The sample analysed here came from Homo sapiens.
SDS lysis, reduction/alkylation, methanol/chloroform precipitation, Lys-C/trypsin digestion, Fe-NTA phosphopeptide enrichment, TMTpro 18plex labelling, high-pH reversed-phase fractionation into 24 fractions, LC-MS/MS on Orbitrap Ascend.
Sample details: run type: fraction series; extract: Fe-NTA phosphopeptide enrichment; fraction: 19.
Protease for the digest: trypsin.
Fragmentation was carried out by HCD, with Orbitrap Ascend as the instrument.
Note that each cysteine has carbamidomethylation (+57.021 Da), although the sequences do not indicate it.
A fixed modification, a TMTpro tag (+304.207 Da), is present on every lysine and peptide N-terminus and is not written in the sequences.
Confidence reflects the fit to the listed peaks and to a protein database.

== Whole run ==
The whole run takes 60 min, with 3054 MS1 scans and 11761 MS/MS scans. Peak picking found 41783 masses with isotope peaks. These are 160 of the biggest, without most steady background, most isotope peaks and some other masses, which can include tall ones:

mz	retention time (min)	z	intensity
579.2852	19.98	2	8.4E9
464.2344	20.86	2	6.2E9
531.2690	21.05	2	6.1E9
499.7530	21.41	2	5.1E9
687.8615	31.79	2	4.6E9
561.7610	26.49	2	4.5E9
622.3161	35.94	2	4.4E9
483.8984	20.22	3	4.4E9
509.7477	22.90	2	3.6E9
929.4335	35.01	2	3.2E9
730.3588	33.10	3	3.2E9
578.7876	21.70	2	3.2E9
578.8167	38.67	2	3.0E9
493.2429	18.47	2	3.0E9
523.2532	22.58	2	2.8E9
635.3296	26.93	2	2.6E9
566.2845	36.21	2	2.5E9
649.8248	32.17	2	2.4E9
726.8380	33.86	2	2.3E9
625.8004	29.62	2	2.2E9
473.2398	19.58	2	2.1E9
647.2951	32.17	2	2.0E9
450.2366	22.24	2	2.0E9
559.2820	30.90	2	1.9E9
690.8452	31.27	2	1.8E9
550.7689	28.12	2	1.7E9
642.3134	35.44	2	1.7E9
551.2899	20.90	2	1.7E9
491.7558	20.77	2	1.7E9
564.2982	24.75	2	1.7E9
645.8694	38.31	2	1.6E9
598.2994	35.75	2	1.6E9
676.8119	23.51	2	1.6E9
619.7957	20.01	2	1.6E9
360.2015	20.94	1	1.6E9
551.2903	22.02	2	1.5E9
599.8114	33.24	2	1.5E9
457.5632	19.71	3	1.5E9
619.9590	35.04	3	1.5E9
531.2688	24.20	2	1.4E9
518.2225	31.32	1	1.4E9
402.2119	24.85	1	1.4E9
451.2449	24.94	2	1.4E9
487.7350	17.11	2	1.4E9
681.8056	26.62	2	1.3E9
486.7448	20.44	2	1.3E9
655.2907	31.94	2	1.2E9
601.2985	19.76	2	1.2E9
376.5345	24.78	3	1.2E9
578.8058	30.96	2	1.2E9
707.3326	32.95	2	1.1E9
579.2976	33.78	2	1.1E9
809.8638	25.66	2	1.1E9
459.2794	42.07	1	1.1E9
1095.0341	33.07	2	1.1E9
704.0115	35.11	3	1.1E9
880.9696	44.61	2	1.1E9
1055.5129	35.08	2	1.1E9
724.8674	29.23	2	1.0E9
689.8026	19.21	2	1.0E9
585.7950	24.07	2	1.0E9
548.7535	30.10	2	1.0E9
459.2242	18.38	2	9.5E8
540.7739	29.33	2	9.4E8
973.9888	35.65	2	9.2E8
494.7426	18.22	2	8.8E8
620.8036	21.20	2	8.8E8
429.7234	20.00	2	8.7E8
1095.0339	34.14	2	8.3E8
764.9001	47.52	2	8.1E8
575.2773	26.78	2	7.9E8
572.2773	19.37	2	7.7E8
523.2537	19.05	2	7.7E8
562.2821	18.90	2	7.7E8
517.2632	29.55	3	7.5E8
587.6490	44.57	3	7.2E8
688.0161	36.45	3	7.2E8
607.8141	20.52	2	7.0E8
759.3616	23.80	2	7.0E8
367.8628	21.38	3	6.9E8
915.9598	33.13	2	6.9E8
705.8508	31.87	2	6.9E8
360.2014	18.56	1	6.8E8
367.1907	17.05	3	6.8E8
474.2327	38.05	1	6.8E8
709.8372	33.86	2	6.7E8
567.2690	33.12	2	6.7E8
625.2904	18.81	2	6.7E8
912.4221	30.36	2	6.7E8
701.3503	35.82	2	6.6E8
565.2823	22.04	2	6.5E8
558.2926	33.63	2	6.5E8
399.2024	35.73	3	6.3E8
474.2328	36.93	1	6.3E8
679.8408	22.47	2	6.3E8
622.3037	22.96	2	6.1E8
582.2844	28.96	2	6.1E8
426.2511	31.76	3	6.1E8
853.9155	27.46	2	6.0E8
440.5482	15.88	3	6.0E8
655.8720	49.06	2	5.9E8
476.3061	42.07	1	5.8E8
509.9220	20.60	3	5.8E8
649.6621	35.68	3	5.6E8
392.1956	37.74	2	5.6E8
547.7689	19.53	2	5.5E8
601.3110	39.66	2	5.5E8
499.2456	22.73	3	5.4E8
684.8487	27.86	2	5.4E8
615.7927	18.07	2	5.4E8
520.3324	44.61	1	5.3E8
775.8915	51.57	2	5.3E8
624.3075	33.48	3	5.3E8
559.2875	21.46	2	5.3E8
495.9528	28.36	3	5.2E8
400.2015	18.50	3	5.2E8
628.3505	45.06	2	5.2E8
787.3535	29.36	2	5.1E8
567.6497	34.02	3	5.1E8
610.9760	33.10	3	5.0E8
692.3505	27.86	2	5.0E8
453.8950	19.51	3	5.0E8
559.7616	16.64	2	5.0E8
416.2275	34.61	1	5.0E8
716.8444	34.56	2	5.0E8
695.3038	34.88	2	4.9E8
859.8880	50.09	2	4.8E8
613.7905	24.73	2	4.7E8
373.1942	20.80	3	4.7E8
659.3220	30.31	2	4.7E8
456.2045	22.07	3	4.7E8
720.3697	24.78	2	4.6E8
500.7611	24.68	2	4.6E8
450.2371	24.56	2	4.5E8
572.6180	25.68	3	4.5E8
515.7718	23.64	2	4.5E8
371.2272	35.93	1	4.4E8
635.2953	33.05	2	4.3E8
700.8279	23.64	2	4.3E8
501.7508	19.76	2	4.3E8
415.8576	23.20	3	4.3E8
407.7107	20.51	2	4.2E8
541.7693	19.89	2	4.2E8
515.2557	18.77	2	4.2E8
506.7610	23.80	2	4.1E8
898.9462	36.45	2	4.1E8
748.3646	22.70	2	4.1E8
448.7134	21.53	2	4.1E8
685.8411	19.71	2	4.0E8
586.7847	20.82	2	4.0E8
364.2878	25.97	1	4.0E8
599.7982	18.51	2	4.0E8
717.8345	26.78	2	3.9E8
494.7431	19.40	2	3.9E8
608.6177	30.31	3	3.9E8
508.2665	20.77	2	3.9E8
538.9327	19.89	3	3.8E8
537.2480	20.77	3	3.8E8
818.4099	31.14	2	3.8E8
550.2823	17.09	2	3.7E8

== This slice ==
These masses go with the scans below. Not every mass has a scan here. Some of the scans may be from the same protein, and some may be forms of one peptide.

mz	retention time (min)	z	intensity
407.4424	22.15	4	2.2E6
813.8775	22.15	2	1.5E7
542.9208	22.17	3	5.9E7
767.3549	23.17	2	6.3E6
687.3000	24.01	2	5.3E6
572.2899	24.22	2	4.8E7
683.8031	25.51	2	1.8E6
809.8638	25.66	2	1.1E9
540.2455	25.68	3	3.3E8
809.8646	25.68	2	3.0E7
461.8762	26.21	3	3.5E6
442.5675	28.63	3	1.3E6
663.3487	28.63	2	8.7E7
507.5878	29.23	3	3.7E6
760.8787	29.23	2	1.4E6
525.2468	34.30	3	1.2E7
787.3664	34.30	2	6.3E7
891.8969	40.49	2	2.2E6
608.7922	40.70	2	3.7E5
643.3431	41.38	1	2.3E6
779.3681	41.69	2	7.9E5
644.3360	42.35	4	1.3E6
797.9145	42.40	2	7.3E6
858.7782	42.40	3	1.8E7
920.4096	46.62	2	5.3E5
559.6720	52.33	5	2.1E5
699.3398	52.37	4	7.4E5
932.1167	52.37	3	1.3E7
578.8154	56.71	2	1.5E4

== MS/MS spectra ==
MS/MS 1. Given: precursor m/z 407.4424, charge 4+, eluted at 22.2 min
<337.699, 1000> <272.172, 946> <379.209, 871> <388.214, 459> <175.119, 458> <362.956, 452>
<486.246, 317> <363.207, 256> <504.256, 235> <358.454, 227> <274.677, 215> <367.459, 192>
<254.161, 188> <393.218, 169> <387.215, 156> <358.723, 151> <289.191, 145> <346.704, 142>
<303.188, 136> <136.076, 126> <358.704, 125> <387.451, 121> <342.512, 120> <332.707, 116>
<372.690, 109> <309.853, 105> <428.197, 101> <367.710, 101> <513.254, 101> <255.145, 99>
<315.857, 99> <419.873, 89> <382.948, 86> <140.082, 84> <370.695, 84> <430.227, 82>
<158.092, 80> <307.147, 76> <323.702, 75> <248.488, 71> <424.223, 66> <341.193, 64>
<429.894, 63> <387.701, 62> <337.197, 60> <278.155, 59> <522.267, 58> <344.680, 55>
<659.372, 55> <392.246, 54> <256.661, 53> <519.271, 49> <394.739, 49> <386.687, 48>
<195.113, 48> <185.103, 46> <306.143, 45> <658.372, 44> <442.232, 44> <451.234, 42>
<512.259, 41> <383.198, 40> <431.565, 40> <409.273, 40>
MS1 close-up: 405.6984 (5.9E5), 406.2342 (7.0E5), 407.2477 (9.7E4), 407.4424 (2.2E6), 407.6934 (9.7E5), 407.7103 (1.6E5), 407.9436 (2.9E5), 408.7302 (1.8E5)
Marked peaks: 136.08 imm Y, 158.09 y1-NH3, 175.12 y1, 254.16 y2-H2O, 255.15 y2-NH3, 272.17 y2, 274.68 b2++, 303.19 b3++, 337.70 b4-H3PO4++, 341.19 y3-H3PO4, 342.51 b6+++, 379.21 y6-H3PO4++, 382.95 precursor-H3PO4++++, 383.20 precursor-H3PO4++++ isotope, 386.69 b4++, 392.25 b1, 428.20 y6++, 504.26 y4-H3PO4
Interpretation: SRGS[+79.9663]PRYS[+79.9663]PR
Probability correct: 0.99
Alternatives: nothing close

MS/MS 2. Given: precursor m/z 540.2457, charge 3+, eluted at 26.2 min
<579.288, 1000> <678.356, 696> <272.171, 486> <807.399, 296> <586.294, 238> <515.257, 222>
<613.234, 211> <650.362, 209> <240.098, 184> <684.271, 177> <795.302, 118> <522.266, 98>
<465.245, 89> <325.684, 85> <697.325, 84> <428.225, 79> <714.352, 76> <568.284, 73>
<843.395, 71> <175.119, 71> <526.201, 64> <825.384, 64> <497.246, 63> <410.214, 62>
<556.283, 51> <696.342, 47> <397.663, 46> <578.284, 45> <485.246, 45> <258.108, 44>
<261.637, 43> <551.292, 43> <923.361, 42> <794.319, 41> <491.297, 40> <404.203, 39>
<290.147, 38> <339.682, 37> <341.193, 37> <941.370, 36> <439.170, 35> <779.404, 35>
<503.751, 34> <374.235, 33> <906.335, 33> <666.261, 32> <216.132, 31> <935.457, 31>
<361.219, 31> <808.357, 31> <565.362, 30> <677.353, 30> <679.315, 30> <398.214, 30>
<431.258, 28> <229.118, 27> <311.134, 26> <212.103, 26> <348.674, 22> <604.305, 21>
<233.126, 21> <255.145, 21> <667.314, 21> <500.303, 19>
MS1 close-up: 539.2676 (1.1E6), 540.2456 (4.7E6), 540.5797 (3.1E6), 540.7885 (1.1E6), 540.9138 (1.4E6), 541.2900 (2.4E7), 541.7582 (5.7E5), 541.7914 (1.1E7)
Marked peaks: 175.12 y1, 229.12 internal-VE, 240.10 internal-EQ-H2O, 255.15 y2-NH3, 258.11 internal-EQ, 272.17 y2, 341.19 y3-H3PO4, 397.66 y7-H2O++, 428.23 y4-H3PO4, 439.17 y3, 465.25 b1, 515.26 y5-H3PO4, 522.27 b2, 526.20 y4, 551.29 a3, 579.29 b3, 586.29 y6-H3PO4, 613.23 y5, 650.36 a4, 666.26 y6-H2O, 678.36 b4, 684.27 y6, 714.35 y7-H3PO4, 779.40 a5, 794.32 y7-H2O, 795.30 y7-NH3, 807.40 b5, 843.40 y8-H3PO4, 923.36 y8-H2O, 935.46 b6, 941.37 y8
Interpretation: CGGVEQASSS[+79.9663]PR
Probability correct: 0.98
Alternatives: nothing close

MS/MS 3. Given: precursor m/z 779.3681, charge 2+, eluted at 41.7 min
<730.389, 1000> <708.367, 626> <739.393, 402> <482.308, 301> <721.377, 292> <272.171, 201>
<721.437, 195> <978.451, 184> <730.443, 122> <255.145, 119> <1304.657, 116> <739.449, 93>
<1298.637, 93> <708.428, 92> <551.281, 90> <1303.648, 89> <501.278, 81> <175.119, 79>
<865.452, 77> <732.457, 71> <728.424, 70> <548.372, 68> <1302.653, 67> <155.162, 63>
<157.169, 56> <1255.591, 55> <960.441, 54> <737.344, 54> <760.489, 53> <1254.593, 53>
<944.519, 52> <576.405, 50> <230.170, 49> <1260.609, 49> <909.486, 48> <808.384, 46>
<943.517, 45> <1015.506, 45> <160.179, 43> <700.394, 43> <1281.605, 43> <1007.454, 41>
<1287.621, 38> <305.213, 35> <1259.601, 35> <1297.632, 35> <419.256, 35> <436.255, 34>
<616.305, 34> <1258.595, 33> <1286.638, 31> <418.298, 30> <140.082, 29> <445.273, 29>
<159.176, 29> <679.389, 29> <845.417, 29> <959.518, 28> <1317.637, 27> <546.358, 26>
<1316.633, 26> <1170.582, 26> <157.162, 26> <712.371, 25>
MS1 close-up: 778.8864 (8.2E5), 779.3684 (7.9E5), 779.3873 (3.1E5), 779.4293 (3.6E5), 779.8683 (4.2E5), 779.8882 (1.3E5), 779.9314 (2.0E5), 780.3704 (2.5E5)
Marked peaks: 175.12 y1, 255.15 y2-NH3, 272.17 y2, 305.21 cleaved tag, 436.26 b1, 482.31 y4, 551.28 b2, 737.34 b4, 808.38 b5, 909.49 y9-H3PO4, 978.45 b7-H3PO4, 1007.45 y9
Interpretation: MDGEATS[+79.9663]PLPR
Probability correct: 0.90
Alternatives: MDGEAT[+79.9663]SPLPR - 0.05

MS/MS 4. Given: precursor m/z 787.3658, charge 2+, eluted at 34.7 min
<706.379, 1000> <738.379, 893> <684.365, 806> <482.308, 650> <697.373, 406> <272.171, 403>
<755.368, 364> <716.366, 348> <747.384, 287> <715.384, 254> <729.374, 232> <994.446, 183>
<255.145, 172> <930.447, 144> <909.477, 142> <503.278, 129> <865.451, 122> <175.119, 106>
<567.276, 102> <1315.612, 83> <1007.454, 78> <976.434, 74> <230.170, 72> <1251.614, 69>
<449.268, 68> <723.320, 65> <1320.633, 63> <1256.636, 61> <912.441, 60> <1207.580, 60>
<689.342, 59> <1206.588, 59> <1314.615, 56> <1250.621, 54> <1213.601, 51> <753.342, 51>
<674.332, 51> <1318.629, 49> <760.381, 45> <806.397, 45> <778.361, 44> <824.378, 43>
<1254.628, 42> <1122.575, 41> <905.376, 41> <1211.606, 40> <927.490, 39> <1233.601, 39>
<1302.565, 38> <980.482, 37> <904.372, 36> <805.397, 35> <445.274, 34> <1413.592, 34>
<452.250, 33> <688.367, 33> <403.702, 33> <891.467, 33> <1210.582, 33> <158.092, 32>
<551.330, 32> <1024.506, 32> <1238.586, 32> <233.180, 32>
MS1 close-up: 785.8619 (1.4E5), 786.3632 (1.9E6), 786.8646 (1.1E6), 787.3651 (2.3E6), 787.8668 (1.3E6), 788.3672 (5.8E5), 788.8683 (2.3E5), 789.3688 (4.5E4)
Against scan 3, this peptide measures about 16.00 Da heavier. Shared peaks include that scan's y1, y2, y4 and y9. Shifted by that mass: that scan's b1 to 452.25, b2 to 567.28, b4 to 753.34, b5 to 824.38.
Marked peaks: 158.09 y1-NH3, 175.12 y1, 255.15 y2-NH3, 272.17 y2, 452.25 b1, 482.31 y4, 503.28 b2-CH4SO, 551.33 y5-H3PO4, 567.28 b2, 689.34 b4-CH4SO, 738.38 precursor-H3PO4++, 753.34 b4, 755.37 precursor-CH4SO++, 760.38 b5-CH4SO, 778.36 precursor-H2O++, 824.38 b5, 909.48 y9-H3PO4, 994.45 b7-H3PO4, 1007.45 y9, 1024.51 y10-H3PO4, 1302.57 b9
Interpretation: M[+15.9949]DGEATS[+79.9663]PLPR
Probability correct: 0.95
Alternatives: nothing close

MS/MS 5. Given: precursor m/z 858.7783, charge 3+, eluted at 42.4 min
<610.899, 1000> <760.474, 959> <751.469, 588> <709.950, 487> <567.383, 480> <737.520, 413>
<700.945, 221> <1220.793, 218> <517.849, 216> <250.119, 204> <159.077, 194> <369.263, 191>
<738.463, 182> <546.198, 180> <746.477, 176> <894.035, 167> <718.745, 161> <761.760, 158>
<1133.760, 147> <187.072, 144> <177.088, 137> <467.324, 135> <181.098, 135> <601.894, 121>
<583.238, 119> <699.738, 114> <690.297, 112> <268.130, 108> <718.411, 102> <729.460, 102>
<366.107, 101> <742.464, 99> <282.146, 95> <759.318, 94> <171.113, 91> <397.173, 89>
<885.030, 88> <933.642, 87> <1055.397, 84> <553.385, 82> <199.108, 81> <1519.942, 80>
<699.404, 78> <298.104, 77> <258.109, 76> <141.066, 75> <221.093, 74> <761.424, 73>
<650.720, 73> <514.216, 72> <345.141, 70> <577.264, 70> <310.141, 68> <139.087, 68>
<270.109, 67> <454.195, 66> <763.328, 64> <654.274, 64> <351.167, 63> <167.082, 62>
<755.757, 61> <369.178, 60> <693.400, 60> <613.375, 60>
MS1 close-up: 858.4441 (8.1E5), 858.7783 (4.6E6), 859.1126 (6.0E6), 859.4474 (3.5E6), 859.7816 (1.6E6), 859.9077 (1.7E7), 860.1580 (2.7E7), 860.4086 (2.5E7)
Marked peaks: 159.08 y2-H2O, 171.11 internal-PT-CO, 177.09 y2, 181.10 internal-PT-H2O, 187.07 internal-EG, 199.11 internal-PT, 258.11 internal-GEA, 345.14 y4-H2O, 366.11 internal-PTS[+79.9663], 369.26 b1++, 467.32 b3++, 514.22 internal-PTEGE, 517.85 b4++, 567.38 b5++, 601.89 b6-H2O++, 610.90 b6++, 690.30 y7, 700.95 b8-H2O++, 709.95 b8++, 737.52 b1, 751.47 b9-H2O++, 759.32 y8-H3PO4, 760.47 b9++, 894.04 b12-H3PO4++, 933.64 b3, 1055.40 y10, 1133.76 b5, 1220.79 b6, 1519.94 b9
Interpretation: KPVTVSPTTPTS[+79.9663]PTEGEAS
Probability correct: 0.90
Alternatives: KPVTVSPTTPT[+79.9663]SPTEGEAS - 0.10

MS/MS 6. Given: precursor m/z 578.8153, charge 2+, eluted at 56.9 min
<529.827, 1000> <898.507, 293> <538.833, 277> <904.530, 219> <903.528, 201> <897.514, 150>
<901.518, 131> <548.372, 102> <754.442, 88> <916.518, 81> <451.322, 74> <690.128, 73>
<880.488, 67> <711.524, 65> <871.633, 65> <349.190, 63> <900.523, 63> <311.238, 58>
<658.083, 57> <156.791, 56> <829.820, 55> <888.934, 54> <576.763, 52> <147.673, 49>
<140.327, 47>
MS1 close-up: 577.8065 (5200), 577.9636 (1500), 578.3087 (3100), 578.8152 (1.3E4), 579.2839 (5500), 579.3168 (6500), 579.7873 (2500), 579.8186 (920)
Marked peaks: no ion series assigned
Interpretation: not identified

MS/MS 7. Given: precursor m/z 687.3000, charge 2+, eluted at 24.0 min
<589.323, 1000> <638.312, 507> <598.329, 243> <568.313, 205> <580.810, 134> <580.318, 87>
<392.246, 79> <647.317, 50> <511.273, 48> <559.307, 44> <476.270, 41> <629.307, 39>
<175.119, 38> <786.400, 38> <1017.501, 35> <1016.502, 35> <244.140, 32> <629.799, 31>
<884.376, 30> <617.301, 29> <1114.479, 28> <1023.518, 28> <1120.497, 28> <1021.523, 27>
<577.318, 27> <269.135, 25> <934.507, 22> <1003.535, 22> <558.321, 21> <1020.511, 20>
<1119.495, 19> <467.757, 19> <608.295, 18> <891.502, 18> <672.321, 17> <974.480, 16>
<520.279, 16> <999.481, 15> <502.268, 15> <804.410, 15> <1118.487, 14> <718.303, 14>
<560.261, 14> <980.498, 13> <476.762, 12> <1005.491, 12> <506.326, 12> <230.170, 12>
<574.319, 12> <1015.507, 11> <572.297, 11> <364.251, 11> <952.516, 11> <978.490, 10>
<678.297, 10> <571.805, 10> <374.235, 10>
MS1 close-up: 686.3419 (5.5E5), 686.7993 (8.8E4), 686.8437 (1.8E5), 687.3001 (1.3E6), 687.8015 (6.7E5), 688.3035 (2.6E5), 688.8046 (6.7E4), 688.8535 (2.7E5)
Marked peaks: 175.12 y1, 244.14 y2-H3PO4, 364.25 a1, 392.25 b1, 467.76 b6-H3PO4++, 558.32 b3-H3PO4, 638.31 precursor-H3PO4++, 678.30 precursor-H2O++, 718.30 y5, 884.38 y7-H3PO4, 934.51 b6-H3PO4
Interpretation: SPS[+79.9663]YGRS[+79.9663]R
Probability correct: 0.60
Alternatives: S[+79.9663]PSYGRS[+79.9663]R - 0.40

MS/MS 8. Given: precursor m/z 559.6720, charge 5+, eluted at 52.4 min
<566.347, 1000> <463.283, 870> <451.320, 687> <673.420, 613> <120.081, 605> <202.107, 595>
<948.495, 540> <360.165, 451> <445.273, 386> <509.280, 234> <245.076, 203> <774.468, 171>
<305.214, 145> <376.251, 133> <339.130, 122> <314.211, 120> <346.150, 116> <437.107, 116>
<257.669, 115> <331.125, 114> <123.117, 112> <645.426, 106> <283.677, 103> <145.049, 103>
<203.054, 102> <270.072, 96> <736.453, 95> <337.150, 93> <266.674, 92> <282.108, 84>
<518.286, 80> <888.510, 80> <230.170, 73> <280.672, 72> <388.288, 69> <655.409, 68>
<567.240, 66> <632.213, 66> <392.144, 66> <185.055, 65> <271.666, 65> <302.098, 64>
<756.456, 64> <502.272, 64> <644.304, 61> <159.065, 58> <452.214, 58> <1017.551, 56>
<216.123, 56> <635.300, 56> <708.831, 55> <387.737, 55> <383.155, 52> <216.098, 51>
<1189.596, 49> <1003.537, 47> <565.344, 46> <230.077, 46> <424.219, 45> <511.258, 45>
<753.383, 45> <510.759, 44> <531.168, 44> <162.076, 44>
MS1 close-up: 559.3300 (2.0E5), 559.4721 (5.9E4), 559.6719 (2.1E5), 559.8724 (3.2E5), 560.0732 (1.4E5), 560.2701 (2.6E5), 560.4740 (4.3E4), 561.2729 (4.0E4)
Marked peaks: 120.08 imm F, 216.10 internal-TN, 230.08 internal-ND, 245.08 internal-ED, 283.68 y2++, 302.10 internal-DGE, 305.21 cleaved tag, 331.13 internal-TND, 376.25 b1, 392.14 internal-DEF, 437.11 internal-PS[+79.9663]DG, 445.27 b2-H2O, 451.32 y1, 463.28 b2, 509.28 y7-H3PO4++, 566.35 y2, 645.43 a4, 655.41 b4-H2O, 673.42 b4, 736.45 y4, 756.46 b5-H2O, 774.47 b5, 888.51 b6, 1003.54 b7, 1017.55 y7-H3PO4, 1189.60 b9
Interpretation: ASPITNDGEDEFVPS[+79.9663]DGLDK
Probability correct: 0.99
Alternatives: nothing close

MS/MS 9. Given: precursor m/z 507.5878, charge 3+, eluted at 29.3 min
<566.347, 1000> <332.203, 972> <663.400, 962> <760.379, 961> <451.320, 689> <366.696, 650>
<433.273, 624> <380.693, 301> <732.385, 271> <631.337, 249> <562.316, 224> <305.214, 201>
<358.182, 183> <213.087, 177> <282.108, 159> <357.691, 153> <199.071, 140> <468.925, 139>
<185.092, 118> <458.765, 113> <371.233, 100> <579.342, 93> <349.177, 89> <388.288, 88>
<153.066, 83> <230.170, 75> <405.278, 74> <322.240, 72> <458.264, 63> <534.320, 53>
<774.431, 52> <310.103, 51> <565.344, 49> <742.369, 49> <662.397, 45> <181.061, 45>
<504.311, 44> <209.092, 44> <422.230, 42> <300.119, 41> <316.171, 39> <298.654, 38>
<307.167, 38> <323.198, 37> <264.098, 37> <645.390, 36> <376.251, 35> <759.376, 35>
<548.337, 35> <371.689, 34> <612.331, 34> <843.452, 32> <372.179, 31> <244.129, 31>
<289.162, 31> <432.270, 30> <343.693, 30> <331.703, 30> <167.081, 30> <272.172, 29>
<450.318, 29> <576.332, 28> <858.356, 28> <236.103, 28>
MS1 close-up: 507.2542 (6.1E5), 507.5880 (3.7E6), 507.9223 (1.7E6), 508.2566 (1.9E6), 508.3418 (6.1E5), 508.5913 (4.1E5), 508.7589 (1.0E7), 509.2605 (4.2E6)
Marked peaks: 185.09 internal-PD-CO, 213.09 internal-PD, 305.21 cleaved tag, 323.20 y3-H2O++, 332.20 y3++, 405.28 a1, 433.27 b1, 451.32 y1, 534.32 a2, 548.34 y2-H2O, 562.32 b2, 566.35 y2, 631.34 b3-H3PO4, 645.39 y3-H2O, 663.40 y3, 760.38 b4-H3PO4, 774.43 y4-H2O, 858.36 b4
Interpretation: QES[+79.9663]EPDK
Probability correct: 0.99
Alternatives: nothing close

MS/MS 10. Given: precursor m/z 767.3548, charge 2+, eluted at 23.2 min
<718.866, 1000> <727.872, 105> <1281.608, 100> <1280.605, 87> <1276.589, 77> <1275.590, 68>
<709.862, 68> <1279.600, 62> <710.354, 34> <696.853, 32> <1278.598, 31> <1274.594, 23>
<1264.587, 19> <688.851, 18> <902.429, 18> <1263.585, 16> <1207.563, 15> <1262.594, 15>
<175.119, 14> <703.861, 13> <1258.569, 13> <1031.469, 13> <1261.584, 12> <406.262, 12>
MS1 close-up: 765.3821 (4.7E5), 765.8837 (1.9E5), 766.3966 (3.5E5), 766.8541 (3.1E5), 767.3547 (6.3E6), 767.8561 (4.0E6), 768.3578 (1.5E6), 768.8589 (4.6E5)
Marked peaks: 175.12 y1, 406.26 b1
Interpretation: TEY[+79.9663]QATHGSR
Probability correct: 0.25
Alternatives: TEYQATHGS[+79.9663]R - 0.20; TEYQAT[+79.9663]HGSR - 0.10; none of these - 0.45

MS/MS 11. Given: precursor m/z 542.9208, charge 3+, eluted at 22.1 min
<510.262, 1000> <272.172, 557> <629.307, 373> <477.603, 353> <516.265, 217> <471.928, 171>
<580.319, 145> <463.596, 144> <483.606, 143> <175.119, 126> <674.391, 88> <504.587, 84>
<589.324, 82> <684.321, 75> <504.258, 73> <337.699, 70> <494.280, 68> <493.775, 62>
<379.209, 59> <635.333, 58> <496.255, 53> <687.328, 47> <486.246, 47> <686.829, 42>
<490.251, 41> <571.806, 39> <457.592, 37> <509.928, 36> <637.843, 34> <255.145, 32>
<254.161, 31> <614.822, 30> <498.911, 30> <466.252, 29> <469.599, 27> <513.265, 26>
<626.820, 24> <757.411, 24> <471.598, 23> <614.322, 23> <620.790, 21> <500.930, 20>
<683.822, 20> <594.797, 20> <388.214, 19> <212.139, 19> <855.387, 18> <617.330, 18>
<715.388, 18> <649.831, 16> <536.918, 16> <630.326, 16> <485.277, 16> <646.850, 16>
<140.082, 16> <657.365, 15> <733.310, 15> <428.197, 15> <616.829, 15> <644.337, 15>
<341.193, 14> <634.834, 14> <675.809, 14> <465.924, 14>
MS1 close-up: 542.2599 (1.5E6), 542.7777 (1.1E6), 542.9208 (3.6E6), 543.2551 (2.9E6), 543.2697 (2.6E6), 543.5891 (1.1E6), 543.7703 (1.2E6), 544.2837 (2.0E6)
Same neutral mass as scan 1, at another charge and at about the same time. Recurring here: scan 1's y1, y2 and y6++.
Marked peaks: 175.12 y1, 254.16 y2-H2O, 255.15 y2-NH3, 272.17 y2, 337.70 b4-H3PO4++, 341.19 y3-H3PO4, 379.21 y6-H3PO4++, 428.20 y6++, 504.26 y4-H3PO4, 510.26 precursor-H3PO4+++, 513.27 b6++, 536.92 precursor-H2O+++, 594.80 b7++, 629.31 b8-H3PO4++, 674.39 b4-H3PO4, 757.41 y6-H3PO4, 855.39 y6
Interpretation: SRGS[+79.9663]PRYS[+79.9663]PR
Probability correct: 0.75
Alternatives: S[+79.9663]RGSPRYS[+79.9663]PR - 0.25

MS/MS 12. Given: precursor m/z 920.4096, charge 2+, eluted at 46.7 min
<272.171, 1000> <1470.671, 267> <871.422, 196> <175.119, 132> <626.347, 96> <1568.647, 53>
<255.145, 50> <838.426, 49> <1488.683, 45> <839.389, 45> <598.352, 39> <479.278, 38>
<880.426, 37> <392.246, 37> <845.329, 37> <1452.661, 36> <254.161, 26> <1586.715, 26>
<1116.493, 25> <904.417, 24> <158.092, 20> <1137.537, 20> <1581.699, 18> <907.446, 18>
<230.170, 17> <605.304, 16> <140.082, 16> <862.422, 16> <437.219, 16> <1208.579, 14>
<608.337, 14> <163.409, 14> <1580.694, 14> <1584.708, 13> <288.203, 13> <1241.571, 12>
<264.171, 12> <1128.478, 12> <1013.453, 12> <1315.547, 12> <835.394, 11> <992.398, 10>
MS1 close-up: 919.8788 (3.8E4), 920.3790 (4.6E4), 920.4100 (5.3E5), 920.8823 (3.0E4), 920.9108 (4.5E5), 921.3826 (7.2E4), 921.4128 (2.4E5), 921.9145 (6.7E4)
Marked peaks: 158.09 y1-NH3, 175.12 y1, 254.16 y2-H2O, 255.15 y2-NH3, 272.17 y2, 392.25 b1, 479.28 b2, 598.35 a3, 605.30 y5, 608.34 b3-H2O, 626.35 b3, 835.39 y7, 838.43 b5, 871.42 precursor-H3PO4++, 904.42 y8-H3PO4, 907.45 b6-H3PO4, 1116.49 y10-H3PO4, 1137.54 b8-H3PO4, 1208.58 b9-H3PO4, 1470.67 b11-H3PO4, 1568.65 b11
Interpretation: SSFPDS[+79.9663]TEAFDPR
Probability correct: 0.98
Alternatives: nothing close

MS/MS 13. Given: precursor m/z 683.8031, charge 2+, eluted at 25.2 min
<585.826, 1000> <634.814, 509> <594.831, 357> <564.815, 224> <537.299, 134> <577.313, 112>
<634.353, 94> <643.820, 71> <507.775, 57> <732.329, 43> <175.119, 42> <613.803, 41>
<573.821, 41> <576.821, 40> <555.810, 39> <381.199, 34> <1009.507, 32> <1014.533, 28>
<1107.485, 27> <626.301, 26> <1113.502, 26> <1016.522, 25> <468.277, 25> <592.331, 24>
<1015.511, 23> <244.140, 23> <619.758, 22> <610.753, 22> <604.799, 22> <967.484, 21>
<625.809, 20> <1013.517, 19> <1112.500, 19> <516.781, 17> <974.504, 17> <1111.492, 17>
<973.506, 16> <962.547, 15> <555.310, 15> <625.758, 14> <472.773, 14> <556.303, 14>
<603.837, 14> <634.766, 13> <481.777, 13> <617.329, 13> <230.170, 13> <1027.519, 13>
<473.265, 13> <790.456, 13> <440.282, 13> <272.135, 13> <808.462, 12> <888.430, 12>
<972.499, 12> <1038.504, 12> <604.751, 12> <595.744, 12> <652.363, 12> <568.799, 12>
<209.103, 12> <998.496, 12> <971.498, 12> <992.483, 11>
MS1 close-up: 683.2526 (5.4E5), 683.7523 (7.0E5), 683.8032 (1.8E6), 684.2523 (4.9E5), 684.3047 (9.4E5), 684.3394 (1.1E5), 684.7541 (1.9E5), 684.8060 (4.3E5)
Marked peaks: 175.12 y1, 244.14 y2-H3PO4, 381.20 y3-H3PO4, 440.28 a1, 468.28 b1, 537.30 b2-H3PO4, 634.35 b3-H3PO4, 634.81 precursor-H3PO4++, 732.33 b3, 790.46 b4-H3PO4, 888.43 b4
Interpretation: YS[+79.9663]PRHS[+79.9663]R
Probability correct: 0.99
Alternatives: nothing close

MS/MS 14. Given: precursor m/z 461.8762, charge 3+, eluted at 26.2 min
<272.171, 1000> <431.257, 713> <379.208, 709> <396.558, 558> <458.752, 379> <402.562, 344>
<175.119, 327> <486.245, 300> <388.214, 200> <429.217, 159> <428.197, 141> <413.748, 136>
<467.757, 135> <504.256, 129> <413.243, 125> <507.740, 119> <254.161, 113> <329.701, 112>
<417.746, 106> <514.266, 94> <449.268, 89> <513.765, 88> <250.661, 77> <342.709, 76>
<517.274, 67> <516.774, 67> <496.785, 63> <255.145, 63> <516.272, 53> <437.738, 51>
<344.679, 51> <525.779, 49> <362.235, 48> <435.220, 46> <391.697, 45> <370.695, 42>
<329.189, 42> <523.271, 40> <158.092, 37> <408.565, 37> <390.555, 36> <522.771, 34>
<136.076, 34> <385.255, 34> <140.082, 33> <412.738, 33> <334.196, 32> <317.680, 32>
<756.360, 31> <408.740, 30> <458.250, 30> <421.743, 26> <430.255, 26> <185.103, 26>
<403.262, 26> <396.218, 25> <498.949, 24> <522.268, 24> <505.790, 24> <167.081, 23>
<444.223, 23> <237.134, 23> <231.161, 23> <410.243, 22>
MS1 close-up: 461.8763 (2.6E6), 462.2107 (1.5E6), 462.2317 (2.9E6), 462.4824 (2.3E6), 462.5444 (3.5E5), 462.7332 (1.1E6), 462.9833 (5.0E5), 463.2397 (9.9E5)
Against scan 1, the neutral mass is about 243.13 Da lighter. Recurring here: scan 1's y1, y2 and y6++.
Marked peaks: 136.08 imm Y, 158.09 y1-NH3, 175.12 y1, 254.16 y2-H2O, 255.15 y2-NH3, 272.17 y2, 342.71 b4-H3PO4++, 362.24 b1, 379.21 y6-H3PO4++, 391.70 b4++, 428.20 y6++, 429.22 precursor-H3PO4+++, 431.26 b2-H3PO4, 504.26 y4-H3PO4, 507.74 b6-H3PO4++
Interpretation: GS[+79.9663]PRYS[+79.9663]PR
Probability correct: 0.99
Alternatives: nothing close

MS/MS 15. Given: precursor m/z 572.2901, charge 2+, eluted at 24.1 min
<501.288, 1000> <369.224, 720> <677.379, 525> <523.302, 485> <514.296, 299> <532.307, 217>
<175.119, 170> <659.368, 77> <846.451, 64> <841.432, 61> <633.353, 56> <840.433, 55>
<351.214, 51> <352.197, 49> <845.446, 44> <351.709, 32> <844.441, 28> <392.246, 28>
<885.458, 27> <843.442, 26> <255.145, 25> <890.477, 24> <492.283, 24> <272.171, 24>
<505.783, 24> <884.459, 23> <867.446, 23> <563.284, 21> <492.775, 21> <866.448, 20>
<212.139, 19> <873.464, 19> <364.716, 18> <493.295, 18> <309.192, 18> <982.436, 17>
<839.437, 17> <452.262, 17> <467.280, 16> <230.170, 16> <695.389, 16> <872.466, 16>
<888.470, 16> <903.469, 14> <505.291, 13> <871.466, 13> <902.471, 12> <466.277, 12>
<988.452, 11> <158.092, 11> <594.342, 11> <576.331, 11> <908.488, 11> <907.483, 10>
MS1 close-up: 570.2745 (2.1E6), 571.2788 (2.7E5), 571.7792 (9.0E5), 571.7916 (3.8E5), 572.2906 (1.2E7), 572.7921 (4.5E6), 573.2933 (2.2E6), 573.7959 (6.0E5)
Marked peaks: 158.09 y1-NH3, 175.12 y1, 255.15 y2-NH3, 272.17 y2, 351.21 y3-H2O, 352.20 y3-NH3, 369.22 y3, 392.25 b1, 452.26 y4-H3PO4, 493.30 b2, 523.30 precursor-H3PO4++, 563.28 precursor-H2O++, 576.33 b3-H2O, 594.34 b3, 677.38 b4-H3PO4
Interpretation: STTT[+79.9663]PPR
Probability correct: 0.99
Alternatives: nothing close

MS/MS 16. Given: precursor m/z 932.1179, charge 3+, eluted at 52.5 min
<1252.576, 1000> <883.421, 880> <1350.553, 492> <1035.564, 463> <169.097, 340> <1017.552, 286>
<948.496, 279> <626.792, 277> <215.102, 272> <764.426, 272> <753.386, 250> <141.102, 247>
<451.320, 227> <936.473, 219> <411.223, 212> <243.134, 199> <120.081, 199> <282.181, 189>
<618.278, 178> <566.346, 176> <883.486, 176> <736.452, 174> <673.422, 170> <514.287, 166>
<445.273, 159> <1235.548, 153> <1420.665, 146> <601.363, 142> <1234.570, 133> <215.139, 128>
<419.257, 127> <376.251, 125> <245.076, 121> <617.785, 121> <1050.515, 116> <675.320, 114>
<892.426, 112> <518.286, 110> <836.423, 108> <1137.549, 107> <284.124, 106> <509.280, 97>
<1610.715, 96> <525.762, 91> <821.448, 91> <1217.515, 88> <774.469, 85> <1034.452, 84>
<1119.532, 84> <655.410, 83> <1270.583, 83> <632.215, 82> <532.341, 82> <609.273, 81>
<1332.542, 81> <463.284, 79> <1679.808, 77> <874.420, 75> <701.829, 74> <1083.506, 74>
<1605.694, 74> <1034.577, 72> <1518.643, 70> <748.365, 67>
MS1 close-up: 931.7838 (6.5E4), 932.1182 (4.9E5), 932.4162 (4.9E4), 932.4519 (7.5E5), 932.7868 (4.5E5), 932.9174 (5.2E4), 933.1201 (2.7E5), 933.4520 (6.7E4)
The same neutral mass as scan 8, in a different charge state and at about the same time. A modification may sit on another residue here, which would move the fragments between the two sites. Shared peaks include that scan's b1, y1, y2 and y4.
Marked peaks: 120.08 imm F, 376.25 b1, 445.27 b2-H3PO4, 451.32 y1, 509.28 y7-H2O++, 518.29 y7++, 566.35 y2, 655.41 b4-H3PO4, 736.45 y4, 753.39 b4, 836.42 b5-H2O, 1017.55 y7-H2O, 1035.56 y7, 1083.51 b7
Interpretation: AS[+79.9663]PITNDGEDEFVPSDGLDK
Probability correct: 0.85
Alternatives: ASPIT[+79.9663]NDGEDEFVPSDGLDK - 0.05

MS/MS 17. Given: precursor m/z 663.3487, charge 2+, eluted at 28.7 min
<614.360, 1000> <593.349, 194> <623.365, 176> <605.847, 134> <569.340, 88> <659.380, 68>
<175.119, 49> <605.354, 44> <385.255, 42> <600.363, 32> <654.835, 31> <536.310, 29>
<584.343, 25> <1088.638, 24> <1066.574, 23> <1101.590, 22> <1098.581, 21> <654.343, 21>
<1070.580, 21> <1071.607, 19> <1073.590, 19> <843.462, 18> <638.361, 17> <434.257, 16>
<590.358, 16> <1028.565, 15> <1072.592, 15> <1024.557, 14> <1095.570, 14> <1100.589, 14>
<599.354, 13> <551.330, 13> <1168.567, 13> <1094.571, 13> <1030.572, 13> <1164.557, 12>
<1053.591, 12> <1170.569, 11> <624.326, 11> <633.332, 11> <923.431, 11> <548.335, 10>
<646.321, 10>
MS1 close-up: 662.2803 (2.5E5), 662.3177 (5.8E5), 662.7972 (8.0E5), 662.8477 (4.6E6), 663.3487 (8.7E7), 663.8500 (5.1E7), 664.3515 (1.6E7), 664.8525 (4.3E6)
Marked peaks: 175.12 y1, 385.26 y3, 434.26 b1, 551.33 y5-H2O, 569.34 y5, 590.36 b2, 614.36 precursor-H3PO4++, 638.36 y6-H3PO4, 654.34 precursor-H2O++, 654.84 precursor-NH3++, 659.38 b3-H3PO4, 843.46 b5-H3PO4, 923.43 b5-H2O, 1053.59 b7-H3PO4
Interpretation: ERS[+79.9663]PSPLR
Probability correct: 0.98
Alternatives: nothing close

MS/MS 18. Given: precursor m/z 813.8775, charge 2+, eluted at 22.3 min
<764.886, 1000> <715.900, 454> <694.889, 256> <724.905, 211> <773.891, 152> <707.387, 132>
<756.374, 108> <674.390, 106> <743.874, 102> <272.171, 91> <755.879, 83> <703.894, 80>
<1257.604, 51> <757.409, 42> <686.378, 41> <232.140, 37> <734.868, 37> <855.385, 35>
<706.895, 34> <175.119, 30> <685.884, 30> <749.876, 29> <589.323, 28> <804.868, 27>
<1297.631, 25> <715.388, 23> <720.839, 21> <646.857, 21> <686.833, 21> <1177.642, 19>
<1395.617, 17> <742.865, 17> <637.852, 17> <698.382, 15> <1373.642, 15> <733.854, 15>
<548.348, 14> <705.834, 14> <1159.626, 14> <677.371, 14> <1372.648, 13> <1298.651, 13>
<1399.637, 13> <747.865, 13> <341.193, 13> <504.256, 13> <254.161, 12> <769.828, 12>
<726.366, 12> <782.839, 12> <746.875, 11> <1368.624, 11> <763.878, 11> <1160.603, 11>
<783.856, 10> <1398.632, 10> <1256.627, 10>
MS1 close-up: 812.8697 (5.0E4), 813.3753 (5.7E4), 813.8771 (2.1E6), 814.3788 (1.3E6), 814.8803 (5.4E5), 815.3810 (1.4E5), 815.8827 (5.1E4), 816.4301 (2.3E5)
Marked peaks: 175.12 y1, 254.16 y2-H2O, 272.17 y2, 341.19 y3-H3PO4, 504.26 y4-H3PO4, 548.35 b2, 674.39 b4-H3PO4, 757.41 y6-H3PO4, 764.89 precursor-H3PO4++, 804.87 precursor-H2O++, 855.39 y6, 1257.60 b8-H3PO4
Interpretation: SRGS[+79.9663]PRYS[+79.9663]PR
Probability correct: 0.95
Alternatives: nothing close

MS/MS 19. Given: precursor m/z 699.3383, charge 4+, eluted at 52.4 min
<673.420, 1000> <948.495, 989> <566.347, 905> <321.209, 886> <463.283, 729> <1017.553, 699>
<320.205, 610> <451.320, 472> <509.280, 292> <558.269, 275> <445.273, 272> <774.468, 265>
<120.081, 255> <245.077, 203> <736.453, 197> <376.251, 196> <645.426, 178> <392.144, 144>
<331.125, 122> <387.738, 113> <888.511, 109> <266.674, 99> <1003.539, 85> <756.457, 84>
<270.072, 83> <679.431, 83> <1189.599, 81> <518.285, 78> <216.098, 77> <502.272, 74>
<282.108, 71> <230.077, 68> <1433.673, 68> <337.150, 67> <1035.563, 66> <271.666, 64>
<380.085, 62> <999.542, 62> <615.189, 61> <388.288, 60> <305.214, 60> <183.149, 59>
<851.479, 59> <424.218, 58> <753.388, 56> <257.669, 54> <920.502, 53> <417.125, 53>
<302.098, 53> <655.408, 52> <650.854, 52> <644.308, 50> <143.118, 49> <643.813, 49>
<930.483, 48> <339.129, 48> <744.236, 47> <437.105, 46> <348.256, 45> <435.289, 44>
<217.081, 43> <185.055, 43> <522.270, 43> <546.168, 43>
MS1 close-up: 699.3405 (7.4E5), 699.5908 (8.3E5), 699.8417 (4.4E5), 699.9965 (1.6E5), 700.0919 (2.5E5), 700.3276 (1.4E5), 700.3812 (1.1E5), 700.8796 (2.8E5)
The same neutral mass as scan 8, at another charge and at about the same time. Recurring here: scan 8's b4, b5, b6, b7, b9, y1, y2 and y4.
Marked peaks: 120.08 imm F, 216.10 internal-TN, 217.08 internal-ED-CO, 230.08 internal-ND, 245.08 internal-ED, 302.10 internal-DGE, 305.21 cleaved tag, 331.13 internal-TND, 348.26 a1, 376.25 b1, 380.09 internal-PS[+79.9663]D, 392.14 internal-DEF, 417.13 internal-DGED, 435.29 a2, 437.11 internal-PS[+79.9663]DG, 445.27 b2-H2O, 451.32 y1, 463.28 b2, 509.28 y7-H3PO4++, 558.27 y7++, 566.35 y2, 645.43 a4, 655.41 b4-H2O, 673.42 b4, 679.43 y3, 736.45 y4, 756.46 b5-H2O, 774.47 b5, 851.48 y5, 888.51 b6, 920.50 y6-H3PO4, 1003.54 b7, 1017.55 y7-H3PO4, 1189.60 b9, 1433.67 b11
Interpretation: ASPITNDGEDEFVPS[+79.9663]DGLDK
Probability correct: 0.99
Alternatives: nothing close

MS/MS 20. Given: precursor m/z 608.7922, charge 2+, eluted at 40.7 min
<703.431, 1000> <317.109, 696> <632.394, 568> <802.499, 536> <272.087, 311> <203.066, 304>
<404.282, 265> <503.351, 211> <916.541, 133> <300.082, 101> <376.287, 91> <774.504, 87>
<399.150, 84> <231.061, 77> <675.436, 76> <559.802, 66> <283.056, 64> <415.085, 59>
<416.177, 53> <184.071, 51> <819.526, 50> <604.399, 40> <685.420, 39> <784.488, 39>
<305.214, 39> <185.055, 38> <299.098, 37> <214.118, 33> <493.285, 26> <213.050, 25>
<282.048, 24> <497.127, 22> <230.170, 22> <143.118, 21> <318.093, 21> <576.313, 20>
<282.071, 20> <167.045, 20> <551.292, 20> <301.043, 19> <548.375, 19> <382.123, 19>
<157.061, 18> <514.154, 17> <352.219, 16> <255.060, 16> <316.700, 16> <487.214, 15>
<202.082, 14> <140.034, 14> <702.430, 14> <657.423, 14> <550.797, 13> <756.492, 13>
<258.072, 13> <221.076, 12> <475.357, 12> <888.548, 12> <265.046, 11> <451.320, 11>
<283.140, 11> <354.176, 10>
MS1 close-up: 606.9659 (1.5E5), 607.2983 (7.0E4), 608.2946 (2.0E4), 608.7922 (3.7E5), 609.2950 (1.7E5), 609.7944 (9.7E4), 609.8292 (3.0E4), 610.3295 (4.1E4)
Marked peaks: 203.07 y2-H3PO4, 214.12 internal-VN, 282.05 internal-NS[+79.9663], 301.04 y2, 305.21 cleaved tag, 317.11 y3-H3PO4, 376.29 a1, 404.28 b1, 415.09 y3, 416.18 y4-H3PO4, 475.36 a2, 487.21 y5-H3PO4, 497.13 y4-NH3, 503.35 b2, 514.15 y4, 559.80 precursor-H3PO4++, 604.40 a3, 632.39 b3, 675.44 a4, 685.42 b4-H2O, 703.43 b4, 774.50 a5, 784.49 b5-H2O, 802.50 b5, 888.55 a6, 916.54 b6
Interpretation: VVEAVNS[+79.9663]D
Probability correct: 0.99
Alternatives: nothing close

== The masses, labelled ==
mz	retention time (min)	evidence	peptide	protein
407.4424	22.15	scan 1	SRGS[+79.9663]PRYS[+79.9663]PR	SRSF1
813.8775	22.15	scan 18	SRGS[+79.9663]PRYS[+79.9663]PR	SRSF1
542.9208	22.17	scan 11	SRGS[+79.9663]PRYS[+79.9663]PR (site uncertain)	SRSF1
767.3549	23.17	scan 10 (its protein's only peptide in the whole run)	TEY[+79.9663]QATHGSR (only a guess)	EPB41L4B, if the peptide is right (rests on one peptide)
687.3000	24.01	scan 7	SPS[+79.9663]YGRS[+79.9663]R (site uncertain)	SRSF1
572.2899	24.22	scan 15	STTT[+79.9663]PPR	SRCAP
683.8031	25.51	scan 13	YS[+79.9663]PRHS[+79.9663]R	SRSF1
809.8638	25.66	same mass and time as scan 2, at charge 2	CGGVEQASSS[+79.9663]PR	ZMYM4
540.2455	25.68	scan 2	CGGVEQASSS[+79.9663]PR	ZMYM4
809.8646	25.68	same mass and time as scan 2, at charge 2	CGGVEQASSS[+79.9663]PR	ZMYM4
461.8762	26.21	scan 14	GS[+79.9663]PRYS[+79.9663]PR	SRSF1
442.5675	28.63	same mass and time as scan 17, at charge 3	ERS[+79.9663]PSPLR	CARHSP1
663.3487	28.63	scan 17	ERS[+79.9663]PSPLR	CARHSP1
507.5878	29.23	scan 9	QES[+79.9663]EPDK	ZMYM4
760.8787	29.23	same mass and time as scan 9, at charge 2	QES[+79.9663]EPDK	ZMYM4
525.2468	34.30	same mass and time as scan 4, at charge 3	M[+15.9949]DGEATS[+79.9663]PLPR	PHLDB1
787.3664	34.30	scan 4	M[+15.9949]DGEATS[+79.9663]PLPR	PHLDB1
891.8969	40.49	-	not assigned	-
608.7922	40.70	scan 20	VVEAVNS[+79.9663]D	TOP2B
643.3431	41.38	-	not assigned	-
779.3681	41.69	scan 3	MDGEATS[+79.9663]PLPR (site uncertain)	PHLDB1
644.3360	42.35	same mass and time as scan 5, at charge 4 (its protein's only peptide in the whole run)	KPVTVSPTTPTS[+79.9663]PTEGEAS (site uncertain)	DYNC1LI1 (rests on one peptide)
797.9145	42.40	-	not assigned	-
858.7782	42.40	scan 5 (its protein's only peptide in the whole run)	KPVTVSPTTPTS[+79.9663]PTEGEAS (site uncertain)	DYNC1LI1 (rests on one peptide)
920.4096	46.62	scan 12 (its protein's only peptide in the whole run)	SSFPDS[+79.9663]TEAFDPR	MAGI2 (rests on one peptide)
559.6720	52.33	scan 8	ASPITNDGEDEFVPS[+79.9663]DGLDK	TOP2B
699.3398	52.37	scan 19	ASPITNDGEDEFVPS[+79.9663]DGLDK	TOP2B
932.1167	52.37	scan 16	AS[+79.9663]PITNDGEDEFVPSDGLDK (site uncertain)	TOP2B
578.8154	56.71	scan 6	not assigned	-

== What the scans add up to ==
- Scans 1, 7, 11, 13, 14 and 18: 4 peptides of Serine/arginine-rich splicing factor 1 (SRSF1, Q07955). These scans cover residues 199-206 and 231-243 of its 248 residues.
- Scans 2 and 9: 2 peptides of Zinc finger MYM-type protein 4 (ZMYM4, Q5VZL5). These scans cover residues 1232-1243 and 1432-1438 of its 1548 residues.
- Scans 8, 16, 19 and 20: 2 peptides of DNA topoisomerase 2-beta (TOP2B, Q02880). These scans cover residues 1399-1418 and 1516-1523 of its 1626 residues.